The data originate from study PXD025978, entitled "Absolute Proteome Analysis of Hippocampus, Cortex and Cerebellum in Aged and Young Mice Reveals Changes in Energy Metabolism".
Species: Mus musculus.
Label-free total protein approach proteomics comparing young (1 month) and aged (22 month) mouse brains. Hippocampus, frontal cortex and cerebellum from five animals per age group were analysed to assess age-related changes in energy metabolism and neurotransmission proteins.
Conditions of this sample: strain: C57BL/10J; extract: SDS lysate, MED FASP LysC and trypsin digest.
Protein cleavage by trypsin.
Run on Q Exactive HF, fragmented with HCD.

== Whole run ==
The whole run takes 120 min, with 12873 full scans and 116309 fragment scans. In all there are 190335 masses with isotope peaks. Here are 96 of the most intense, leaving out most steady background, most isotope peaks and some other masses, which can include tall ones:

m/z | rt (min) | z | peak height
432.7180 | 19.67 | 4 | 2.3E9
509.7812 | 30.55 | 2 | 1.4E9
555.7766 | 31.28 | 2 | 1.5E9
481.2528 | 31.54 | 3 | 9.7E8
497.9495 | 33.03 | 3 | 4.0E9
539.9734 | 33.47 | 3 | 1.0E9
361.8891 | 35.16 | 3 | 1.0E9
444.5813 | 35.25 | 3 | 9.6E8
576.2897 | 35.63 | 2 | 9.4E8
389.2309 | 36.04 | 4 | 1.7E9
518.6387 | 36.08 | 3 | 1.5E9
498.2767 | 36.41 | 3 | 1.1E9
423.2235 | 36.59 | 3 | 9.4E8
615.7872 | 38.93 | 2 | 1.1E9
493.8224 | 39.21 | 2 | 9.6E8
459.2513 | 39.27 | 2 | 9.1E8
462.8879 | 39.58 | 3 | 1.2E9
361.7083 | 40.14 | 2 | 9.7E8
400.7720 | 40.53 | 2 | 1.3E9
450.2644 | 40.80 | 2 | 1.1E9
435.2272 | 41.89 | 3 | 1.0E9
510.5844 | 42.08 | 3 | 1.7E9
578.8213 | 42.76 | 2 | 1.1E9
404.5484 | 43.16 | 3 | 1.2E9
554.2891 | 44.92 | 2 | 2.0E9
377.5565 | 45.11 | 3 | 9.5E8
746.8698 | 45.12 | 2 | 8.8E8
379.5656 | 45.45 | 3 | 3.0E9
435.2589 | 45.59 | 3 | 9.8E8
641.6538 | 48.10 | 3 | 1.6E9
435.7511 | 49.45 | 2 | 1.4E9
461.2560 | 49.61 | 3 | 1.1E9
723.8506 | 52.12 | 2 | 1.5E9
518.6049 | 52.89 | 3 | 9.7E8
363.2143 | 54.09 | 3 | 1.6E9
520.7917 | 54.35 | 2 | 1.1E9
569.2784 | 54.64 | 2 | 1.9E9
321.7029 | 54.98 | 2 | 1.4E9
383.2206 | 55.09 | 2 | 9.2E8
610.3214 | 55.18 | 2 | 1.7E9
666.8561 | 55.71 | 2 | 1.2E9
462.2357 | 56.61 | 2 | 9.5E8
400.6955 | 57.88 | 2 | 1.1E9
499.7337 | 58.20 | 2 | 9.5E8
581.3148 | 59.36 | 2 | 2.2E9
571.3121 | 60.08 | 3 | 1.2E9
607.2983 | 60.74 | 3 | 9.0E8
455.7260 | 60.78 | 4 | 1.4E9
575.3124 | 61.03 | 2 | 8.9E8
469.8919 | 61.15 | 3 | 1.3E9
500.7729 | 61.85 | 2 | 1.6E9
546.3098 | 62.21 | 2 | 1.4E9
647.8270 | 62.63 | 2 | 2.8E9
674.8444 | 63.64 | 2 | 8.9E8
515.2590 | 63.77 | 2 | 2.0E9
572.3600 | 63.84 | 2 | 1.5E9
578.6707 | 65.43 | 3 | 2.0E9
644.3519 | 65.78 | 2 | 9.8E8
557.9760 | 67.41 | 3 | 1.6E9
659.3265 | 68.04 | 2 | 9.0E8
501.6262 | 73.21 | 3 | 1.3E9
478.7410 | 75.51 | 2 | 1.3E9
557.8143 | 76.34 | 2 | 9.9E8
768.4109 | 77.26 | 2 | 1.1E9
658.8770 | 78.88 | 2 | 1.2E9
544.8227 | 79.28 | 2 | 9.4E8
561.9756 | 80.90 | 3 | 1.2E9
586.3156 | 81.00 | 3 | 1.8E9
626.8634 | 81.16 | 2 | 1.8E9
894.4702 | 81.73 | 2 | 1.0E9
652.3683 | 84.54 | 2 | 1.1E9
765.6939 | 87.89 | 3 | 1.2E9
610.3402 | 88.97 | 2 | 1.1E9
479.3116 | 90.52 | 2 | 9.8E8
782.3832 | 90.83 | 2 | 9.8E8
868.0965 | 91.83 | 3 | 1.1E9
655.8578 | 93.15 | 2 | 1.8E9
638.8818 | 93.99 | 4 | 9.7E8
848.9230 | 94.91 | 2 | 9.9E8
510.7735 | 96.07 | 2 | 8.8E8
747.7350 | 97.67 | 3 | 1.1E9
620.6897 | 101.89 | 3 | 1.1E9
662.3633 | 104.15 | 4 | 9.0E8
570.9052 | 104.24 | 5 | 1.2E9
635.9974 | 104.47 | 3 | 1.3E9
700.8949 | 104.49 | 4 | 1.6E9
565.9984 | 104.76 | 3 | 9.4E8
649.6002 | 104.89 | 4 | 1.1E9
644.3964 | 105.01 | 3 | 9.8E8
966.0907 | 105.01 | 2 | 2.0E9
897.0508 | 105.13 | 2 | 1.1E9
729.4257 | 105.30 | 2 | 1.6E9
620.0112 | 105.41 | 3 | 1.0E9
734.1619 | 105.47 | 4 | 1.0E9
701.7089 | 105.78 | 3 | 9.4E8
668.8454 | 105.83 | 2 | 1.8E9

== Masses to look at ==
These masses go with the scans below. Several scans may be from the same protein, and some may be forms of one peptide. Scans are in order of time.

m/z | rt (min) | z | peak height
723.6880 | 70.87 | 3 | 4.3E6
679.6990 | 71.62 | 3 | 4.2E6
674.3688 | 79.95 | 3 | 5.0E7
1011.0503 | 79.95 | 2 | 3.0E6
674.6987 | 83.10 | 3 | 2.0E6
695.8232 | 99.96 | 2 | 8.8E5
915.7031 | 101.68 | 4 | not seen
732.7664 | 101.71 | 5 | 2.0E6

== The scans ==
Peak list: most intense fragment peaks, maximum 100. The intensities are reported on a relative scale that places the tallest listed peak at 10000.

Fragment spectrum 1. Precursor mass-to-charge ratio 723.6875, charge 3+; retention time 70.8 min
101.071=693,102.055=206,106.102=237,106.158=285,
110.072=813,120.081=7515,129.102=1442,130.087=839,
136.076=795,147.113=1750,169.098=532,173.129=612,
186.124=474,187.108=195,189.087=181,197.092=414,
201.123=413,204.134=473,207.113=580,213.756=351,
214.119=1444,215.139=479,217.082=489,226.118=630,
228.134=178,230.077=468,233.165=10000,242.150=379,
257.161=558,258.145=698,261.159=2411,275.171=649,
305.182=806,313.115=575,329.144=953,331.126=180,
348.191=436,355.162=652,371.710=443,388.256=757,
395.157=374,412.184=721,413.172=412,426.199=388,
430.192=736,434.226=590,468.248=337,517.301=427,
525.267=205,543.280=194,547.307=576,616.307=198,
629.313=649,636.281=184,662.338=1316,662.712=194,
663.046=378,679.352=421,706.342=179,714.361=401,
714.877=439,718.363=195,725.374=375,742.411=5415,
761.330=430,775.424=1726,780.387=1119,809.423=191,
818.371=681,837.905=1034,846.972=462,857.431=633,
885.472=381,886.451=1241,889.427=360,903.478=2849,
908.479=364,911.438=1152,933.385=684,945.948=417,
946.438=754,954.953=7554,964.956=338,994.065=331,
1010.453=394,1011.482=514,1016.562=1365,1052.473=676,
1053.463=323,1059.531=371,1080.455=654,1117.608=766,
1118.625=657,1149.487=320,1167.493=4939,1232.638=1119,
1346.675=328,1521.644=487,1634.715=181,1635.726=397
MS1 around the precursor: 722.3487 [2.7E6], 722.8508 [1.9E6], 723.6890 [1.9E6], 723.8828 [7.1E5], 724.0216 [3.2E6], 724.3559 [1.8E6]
Explained peaks: 147.11 is y1, 275.17 is y2, 388.26 is y3, 517.30 is y4, 742.41 is y6, 371.71 is y6 2+, 857.43 is y7, 679.35 is y12 2+, 780.39 is y14 2+, 837.91 is y15 2+, 911.44 is y16 2+, 954.95 is y17 2+, 1011.48 is y18 2+, 261.16 is b2, 348.19 is b3, 129.10 is y1-H2O, 130.09 is y1-NH3, 257.16 is y2-H2O, 258.15 is y2-NH3, 725.37 is y6-NH3, 945.95 is y17-H2O 2+, 946.44 is y17-NH3 2+, 1635.73 is b15-NH3, 818.37 is b15-NH3 2+, 233.17 is a2, 173.13 is int(IS-CO), 201.12 is int(IS), 226.12 is int(PQ), 242.15 is int(LQ), 355.16 is int(PQE), 468.25 is int(PQEL), 101.07 is Q immonium, 102.06 is E immonium, 120.08 is F immonium
What it could be:
#1 FISFDSDRSGTVDPQELQK (99%)
From: Sorcin (Sri, Q6P069)

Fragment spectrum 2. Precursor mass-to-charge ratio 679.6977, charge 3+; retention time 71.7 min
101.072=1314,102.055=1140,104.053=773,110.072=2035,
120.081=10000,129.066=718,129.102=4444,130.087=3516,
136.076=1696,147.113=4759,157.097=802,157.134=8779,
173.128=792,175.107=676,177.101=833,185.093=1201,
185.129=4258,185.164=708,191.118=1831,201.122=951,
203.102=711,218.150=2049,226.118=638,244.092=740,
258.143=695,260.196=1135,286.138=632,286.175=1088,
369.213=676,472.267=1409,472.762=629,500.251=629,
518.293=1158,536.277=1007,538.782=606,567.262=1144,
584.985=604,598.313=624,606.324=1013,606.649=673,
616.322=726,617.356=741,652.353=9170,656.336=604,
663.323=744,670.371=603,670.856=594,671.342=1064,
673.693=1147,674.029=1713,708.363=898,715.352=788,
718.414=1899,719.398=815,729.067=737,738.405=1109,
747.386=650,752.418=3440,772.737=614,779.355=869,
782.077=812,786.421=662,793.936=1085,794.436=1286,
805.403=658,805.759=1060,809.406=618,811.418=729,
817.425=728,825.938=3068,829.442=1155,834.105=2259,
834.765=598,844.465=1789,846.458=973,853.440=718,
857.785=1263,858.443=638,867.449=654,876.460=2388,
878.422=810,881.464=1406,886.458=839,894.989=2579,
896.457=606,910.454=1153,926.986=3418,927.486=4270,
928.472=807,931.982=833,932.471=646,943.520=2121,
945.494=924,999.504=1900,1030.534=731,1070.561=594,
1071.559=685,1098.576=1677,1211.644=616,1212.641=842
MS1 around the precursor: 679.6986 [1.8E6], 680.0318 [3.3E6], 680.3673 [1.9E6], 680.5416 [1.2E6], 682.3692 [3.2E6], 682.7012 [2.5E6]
Explained peaks: 147.11 is y1, 218.15 is y2, 518.29 is y5, 617.36 is y6, 718.41 is y7, 846.46 is y8, 943.52 is y9, 472.27 is y9 2+, 752.42 is y14 2+, 825.94 is y15 2+, 876.46 is y16 2+, 926.99 is y17 2+, 185.13 is b2, 286.18 is b3, 817.43 is b15 2+, 129.10 is y1-H2O, 130.09 is y1-NH3, 201.12 is y2-NH3, 829.44 is y8-NH3, 793.94 is y15-CH4SO 2+, 844.47 is y16-CH4SO 2+, 867.45 is y16-H2O 2+, 894.99 is y17-CH4SO 2+, 369.21 is b4-H2O, 538.78 is b10-H2O 2+, 157.13 is a2, 673.69 is precursor-H2O 3+, 674.03 is precursor-NH3 3+, 157.10 is int(SP-CO), 175.11 is int(TT-CO), 185.09 is int(SP), 203.10 is int(TT), 226.12 is int(PQ), 258.14 is int(SVA), 101.07 is Q immonium, 104.05 is M immonium, 120.08 is F immonium, 794.44 is y15-CH4SO 2+ isotope, 927.49 is y17 2+ isotope
What it could be:
#1 ALTTM(ox)GFRLSPQTVNSVAK (99%)
From: Sorcin (Sri, Q6P069)

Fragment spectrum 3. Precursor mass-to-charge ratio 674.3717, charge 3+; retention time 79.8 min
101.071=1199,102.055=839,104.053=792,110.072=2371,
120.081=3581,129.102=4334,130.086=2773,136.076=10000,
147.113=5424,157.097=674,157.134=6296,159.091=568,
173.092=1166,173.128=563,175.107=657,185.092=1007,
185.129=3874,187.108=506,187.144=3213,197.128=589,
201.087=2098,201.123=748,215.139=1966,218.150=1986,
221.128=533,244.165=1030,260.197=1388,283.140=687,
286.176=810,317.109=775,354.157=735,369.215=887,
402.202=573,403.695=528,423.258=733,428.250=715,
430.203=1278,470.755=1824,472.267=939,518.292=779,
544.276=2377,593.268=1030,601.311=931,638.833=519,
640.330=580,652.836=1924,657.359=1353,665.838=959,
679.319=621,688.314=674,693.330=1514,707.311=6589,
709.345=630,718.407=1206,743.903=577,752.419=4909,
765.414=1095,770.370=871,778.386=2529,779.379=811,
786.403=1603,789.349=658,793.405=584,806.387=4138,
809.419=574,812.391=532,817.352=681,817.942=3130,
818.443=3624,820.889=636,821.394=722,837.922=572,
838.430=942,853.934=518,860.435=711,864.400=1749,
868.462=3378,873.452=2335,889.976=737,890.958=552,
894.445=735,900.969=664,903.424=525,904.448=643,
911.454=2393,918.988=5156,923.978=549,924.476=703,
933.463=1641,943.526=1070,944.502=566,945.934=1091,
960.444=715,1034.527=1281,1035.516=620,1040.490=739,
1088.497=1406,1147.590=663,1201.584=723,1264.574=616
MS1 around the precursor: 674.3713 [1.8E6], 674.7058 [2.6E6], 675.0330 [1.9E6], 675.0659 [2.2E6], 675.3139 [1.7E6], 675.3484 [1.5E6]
Compared with scan 2, this peptide measures about 15.98 Da lighter. Shared peaks include scan 2's b3, y1, y2, y5, y7, y9, y9 2+ and y14 2+. Moved by the same mass, divided by the ion's charge: that scan's b15 2+ to 809.42, y15 2+ to 817.94, y16 2+ to 868.46, y17 2+ to 918.99.
Explained peaks: 147.11 is y1, 218.15 is y2, 518.29 is y5, 718.41 is y7, 943.53 is y9, 472.27 is y9 2+, 752.42 is y14 2+, 817.94 is y15 2+, 868.46 is y16 2+, 918.99 is y17 2+, 185.13 is b2, 286.18 is b3, 809.42 is b15 2+, 129.10 is y1-H2O, 130.09 is y1-NH3, 201.12 is y2-NH3, 369.22 is b4-H2O, 157.13 is a2, 101.07 is Q immonium, 104.05 is M immonium, 120.08 is F immonium, 818.44 is y15 2+ isotope
What it could be:
#1 ALTTMGFRLSPQTVNSVAK (90%)
From: Sorcin (Sri, Q6P069)

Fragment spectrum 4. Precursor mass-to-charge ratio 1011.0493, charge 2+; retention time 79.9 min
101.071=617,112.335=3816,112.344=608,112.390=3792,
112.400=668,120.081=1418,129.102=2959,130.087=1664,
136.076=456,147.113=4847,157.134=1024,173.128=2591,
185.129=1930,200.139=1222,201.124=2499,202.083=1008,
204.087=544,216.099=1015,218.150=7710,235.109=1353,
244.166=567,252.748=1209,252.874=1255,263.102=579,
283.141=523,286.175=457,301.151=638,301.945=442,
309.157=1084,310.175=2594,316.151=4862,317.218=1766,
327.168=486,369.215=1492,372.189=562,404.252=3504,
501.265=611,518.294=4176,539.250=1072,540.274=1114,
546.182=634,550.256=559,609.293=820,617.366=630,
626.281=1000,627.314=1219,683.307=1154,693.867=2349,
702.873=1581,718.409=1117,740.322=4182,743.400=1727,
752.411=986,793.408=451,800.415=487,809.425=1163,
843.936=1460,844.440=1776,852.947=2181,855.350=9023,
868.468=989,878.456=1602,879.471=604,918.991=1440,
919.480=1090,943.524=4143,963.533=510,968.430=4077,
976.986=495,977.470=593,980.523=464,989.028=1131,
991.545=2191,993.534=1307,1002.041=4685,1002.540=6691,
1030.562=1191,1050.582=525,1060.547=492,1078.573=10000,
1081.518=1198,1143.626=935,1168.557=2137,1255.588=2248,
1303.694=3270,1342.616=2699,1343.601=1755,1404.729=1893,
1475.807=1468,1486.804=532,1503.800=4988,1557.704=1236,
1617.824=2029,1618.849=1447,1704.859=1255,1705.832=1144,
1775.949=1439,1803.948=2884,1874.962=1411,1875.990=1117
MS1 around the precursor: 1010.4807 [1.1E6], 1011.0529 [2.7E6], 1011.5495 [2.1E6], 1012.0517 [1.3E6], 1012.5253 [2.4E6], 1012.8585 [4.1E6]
The same neutral mass as scan 3, at another charge and at about the same time. The peaks in common include scan 3's b15 2+, y1, y2, y5, y7, y9, y16 2+ and y17 2+.
Explained peaks: 147.11 is y1, 218.15 is y2, 317.22 is y3, 404.25 is y4, 518.29 is y5, 617.37 is y6, 718.41 is y7, 943.52 is y9, 1030.56 is y10, 1143.63 is y11, 868.47 is y16 2+, 918.99 is y17 2+, 185.13 is b2, 286.18 is b3, 878.46 is b8, 991.55 is b9, 1078.57 is b10, 1303.69 is b12, 1404.73 is b13, 702.87 is b13 2+, 1503.80 is b14, 752.41 is b14 2+, 1617.82 is b15, 809.43 is b15 2+, 1704.86 is b16, 852.95 is b16 2+, 1803.95 is b17, 1874.96 is b18, 129.10 is y1-H2O, 130.09 is y1-NH3, 200.14 is y2-H2O, 201.12 is y2-NH3, 501.27 is y5-NH3, 1486.80 is y14-NH3, 369.22 is b4-H2O, 1060.55 is b10-H2O, 693.87 is b13-H2O 2+, 743.40 is b14-H2O 2+, 800.42 is b15-H2O 2+, 843.94 is b16-H2O 2+, 844.44 is b16-NH3 2+, 157.13 is a2, 1050.58 is a10, 1475.81 is a14, 1775.95 is a17, 1002.04 is precursor-H2O 2+, 1002.54 is precursor-NH3 2+, 202.08 is int(NS), 283.14 is int(VNS-H2O), 301.15 is int(VNS), 309.16 is int(PQT-H2O), 327.17 is int(PQT), 372.19 is int(NSVA), 627.31 is int(PQTVNS), 101.07 is Q immonium, 120.08 is F immonium
What it could be:
#1 ALTTMGFRLSPQTVNSVAK (99%)
From: Sorcin (Sri, Q6P069)

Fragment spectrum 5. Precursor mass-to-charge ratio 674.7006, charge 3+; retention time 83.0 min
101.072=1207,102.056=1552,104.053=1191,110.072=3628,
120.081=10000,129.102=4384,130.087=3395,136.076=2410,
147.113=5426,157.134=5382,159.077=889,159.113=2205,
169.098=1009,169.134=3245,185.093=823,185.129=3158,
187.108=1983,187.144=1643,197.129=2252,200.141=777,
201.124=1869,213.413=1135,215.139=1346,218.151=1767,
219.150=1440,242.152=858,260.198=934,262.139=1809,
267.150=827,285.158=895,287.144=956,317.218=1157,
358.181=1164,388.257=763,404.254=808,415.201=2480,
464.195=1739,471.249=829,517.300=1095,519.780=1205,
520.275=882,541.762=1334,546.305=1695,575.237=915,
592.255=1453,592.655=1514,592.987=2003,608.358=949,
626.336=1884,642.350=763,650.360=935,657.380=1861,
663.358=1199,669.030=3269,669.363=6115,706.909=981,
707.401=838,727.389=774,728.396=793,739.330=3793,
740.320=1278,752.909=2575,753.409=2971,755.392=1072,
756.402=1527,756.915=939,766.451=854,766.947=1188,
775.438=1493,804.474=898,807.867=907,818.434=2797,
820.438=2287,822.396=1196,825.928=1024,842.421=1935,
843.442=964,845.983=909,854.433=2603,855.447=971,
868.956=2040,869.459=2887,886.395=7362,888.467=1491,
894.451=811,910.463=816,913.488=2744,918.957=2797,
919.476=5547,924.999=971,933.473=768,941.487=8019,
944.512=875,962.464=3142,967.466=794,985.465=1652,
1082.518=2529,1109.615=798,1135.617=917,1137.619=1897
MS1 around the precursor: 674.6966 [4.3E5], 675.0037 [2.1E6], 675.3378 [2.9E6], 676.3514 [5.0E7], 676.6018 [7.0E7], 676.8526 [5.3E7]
Relative to scan 3, the neutral mass is about 0.99 Da heavier. The peaks in common include scan 3's b2, y1 and y2. Moved by the same mass, divided by the ion's charge: that scan's y9 to 944.51, y14 2+ to 752.91, y15 2+ to 818.43, y16 2+ to 868.96, y17 2+ to 919.48.
Explained peaks: 147.11 is y1, 218.15 is y2, 317.22 is y3, 159.11 is y3 2+, 404.25 is y4, 944.51 is y9, 752.91 is y14 2+, 818.43 is y15 2+, 868.96 is y16 2+, 919.48 is y17 2+, 185.13 is b2, 129.10 is y1-H2O, 130.09 is y1-NH3, 200.14 is y2-H2O, 201.12 is y2-NH3, 642.35 is y12-NH3 2+, 910.46 is y17-H2O 2+, 894.45 is b17-NH3 2+, 157.13 is a2, 669.03 is precursor-NH3 3+, 101.07 is Q immonium, 104.05 is M immonium, 120.08 is F immonium, 669.36 is precursor-NH3 3+ isotope, 753.41 is y14 2+ isotope, 869.46 is y16 2+ isotope
What it could be:
#1 ALTTMGFRLSPQTVN(deam)SVAK (75%)
#2 ALTTMGFRLSPQ(deam)TVNSVAK (10%)
From: Sorcin (Sri, Q6P069)

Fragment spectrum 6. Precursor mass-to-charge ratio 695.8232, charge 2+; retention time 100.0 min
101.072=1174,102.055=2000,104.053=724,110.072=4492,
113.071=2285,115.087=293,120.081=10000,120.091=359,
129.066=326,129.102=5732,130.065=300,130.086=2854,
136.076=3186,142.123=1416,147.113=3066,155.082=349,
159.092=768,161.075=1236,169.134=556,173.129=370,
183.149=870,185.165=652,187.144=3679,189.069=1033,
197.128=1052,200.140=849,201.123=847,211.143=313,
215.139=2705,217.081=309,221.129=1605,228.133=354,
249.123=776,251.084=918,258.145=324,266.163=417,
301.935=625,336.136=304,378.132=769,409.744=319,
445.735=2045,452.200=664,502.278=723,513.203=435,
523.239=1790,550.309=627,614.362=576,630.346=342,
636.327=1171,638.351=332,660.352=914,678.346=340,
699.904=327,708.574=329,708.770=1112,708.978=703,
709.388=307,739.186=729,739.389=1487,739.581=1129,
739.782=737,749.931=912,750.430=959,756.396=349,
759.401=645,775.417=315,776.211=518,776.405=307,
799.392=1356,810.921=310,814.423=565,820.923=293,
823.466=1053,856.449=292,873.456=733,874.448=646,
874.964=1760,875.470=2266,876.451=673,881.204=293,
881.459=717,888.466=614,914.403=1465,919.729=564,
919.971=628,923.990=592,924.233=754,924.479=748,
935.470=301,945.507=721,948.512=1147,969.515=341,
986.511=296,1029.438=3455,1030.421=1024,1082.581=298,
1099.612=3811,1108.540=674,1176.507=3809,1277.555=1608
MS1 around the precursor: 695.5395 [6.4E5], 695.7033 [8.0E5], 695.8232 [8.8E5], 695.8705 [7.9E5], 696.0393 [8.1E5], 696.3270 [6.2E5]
Explained peaks: 147.11 is y1, 452.20 is y4, 523.24 is y5, 636.33 is y6, 799.39 is y7, 914.40 is y8, 1029.44 is y9, 1176.51 is y10, 1277.56 is y11, 215.14 is b2, 129.10 is y1-H2O, 130.09 is y1-NH3, 197.13 is b2-H2O, 187.14 is a2, 378.13 is int(FDD), 120.08 is F immonium, 136.08 is Y immonium
What it could be:
#1 ITFDDYIACCVK (99%)
From: Sorcin (Sri, Q6P069)

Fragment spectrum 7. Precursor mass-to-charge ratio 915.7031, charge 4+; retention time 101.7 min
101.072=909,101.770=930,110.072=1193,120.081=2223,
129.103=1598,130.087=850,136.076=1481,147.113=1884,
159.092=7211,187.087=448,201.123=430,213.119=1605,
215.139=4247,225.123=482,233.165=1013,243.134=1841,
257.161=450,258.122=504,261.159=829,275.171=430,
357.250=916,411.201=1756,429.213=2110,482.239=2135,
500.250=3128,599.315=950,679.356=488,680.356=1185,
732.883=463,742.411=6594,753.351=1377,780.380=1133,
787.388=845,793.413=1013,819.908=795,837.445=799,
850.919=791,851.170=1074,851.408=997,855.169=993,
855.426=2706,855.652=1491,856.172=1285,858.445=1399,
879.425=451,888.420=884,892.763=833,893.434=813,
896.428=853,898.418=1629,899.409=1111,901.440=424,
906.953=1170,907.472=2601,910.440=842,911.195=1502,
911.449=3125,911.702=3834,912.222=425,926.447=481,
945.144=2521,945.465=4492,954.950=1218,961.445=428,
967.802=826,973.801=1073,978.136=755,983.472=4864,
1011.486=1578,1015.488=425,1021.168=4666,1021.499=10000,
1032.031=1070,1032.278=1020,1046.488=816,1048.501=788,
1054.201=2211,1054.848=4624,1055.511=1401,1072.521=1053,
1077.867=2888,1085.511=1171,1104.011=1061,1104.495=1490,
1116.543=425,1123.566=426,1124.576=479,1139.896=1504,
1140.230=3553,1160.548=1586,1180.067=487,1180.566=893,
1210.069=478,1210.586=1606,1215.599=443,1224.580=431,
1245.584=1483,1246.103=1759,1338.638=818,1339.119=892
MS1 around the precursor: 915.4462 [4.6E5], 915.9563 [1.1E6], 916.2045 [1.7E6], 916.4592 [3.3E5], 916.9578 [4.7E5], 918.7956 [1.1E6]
Relative to scan 1, this peptide measures about 1490.74 Da heavier. Shared peaks include that scan's y1, y2, y6, y12 2+, y14 2+, y16 2+, y17 2+ and y18 2+.
Explained peaks: 147.11 is y1, 275.17 is y2, 742.41 is y6, 679.36 is y12 2+, 780.38 is y14 2+, 911.45 is y16 2+, 954.95 is y17 2+, 1011.49 is y18 2+, 945.14 is y24 3+, 983.47 is y25 3+, 1021.17 is y26 3+, 1054.20 is y27 3+, 1077.87 is y28 3+, 1139.90 is y29 3+, 855.17 is y29 4+, 243.13 is b2, 429.21 is b3, 500.25 is b4, 599.32 is b5, 819.91 is b13 2+, 1048.50 is b27 3+, 129.10 is y1-H2O, 130.09 is y1-NH3, 257.16 is y2-H2O, 225.12 is b2-H2O, 411.20 is b3-H2O, 482.24 is b4-H2O, 1085.51 is b18-H2O 2+, 215.14 is a2, 911.20 is precursor-H2O 4+, 201.12 is int(IS), 233.17 is int(FI-CO), 258.12 is int(WA), 261.16 is int(FI), 101.07 is Q immonium, 110.07 is H immonium, 120.08 is F immonium, 159.09 is W immonium, 855.43 is y29 4+ isotope, 1021.50 is y26 3+ isotope, 1140.23 is y29 3+ isotope
What it could be:
#1 ELWAVLN(deam)GWRQHFISFDSDRSGTVDPQELQK (95%)
From: Sorcin (Sri, Q6P069)

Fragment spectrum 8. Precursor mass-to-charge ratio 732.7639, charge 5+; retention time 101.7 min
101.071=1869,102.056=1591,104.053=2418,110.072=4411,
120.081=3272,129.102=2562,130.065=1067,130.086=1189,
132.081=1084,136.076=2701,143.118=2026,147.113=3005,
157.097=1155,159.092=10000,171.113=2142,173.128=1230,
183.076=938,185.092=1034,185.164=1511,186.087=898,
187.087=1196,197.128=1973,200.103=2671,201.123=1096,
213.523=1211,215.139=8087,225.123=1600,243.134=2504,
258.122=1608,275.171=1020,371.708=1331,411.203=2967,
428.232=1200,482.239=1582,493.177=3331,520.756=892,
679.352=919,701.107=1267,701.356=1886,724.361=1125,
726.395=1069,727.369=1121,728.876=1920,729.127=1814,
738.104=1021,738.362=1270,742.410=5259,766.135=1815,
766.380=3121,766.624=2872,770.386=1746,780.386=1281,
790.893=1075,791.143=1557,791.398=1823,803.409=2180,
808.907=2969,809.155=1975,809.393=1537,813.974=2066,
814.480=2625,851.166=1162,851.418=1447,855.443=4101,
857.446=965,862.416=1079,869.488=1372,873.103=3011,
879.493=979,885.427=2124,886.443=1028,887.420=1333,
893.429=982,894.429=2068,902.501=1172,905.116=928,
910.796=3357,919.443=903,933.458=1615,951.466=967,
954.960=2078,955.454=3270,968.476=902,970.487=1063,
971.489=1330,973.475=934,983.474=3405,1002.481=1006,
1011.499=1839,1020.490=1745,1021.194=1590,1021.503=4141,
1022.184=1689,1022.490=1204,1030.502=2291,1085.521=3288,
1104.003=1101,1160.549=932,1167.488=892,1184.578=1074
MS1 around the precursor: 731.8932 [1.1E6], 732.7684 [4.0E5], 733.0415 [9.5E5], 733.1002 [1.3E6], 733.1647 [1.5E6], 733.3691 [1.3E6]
The same neutral mass as scan 7, in a different charge state and at about the same time. Shared peaks include scan 7's y1, y2, y6, y12 2+, y14 2+, y17 2+, y18 2+ and y25 3+.
Explained peaks: 147.11 is y1, 275.17 is y2, 742.41 is y6, 371.71 is y6 2+, 857.45 is y7, 679.35 is y12 2+, 780.39 is y14 2+, 954.96 is y17 2+, 1011.50 is y18 2+, 983.47 is y25 3+, 243.13 is b2, 973.48 is b25 3+, 129.10 is y1-H2O, 130.09 is y1-NH3, 520.76 is y9-NH3 2+, 1184.58 is y11-NH3, 1002.48 is y18-H2O 2+, 225.12 is b2-H2O, 411.20 is b3-H2O, 482.24 is b4-H2O, 1085.52 is b18-H2O 2+, 102.06 is a1, 215.14 is a2, 101.07 is Q immonium, 110.07 is H immonium, 120.08 is F immonium, 159.09 is W immonium, 955.45 is y17 2+ isotope
What it could be:
#1 ELWAVLN(deam)GWRQHFISFDSDRSGTVDPQELQK (65%)
From: Sorcin (Sri, Q6P069), if the peptide is right

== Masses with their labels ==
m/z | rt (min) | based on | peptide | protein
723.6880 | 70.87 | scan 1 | FISFDSDRSGTVDPQELQK | Sri
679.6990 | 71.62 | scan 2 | ALTTM(ox)GFRLSPQTVNSVAK | Sri
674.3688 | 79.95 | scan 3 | ALTTMGFRLSPQTVNSVAK | Sri
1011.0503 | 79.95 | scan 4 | ALTTMGFRLSPQTVNSVAK | Sri
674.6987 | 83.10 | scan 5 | ALTTMGFRLSPQTVN(deam)SVAK (site uncertain) | Sri
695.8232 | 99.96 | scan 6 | ITFDDYIACCVK | Sri
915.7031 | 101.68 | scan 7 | ELWAVLN(deam)GWRQHFISFDSDRSGTVDPQELQK | Sri
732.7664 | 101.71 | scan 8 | ELWAVLN(deam)GWRQHFISFDSDRSGTVDPQELQK (uncertain) | Sri, if the peptide is right

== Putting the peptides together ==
- Scans 1, 2, 3, 4, 5, 6 and 7: 4 peptides of Sorcin (Sri, Q6P069). These scans cover residues 97-146 and 154-165 of its 198 residues. Scan 8 may belong here too.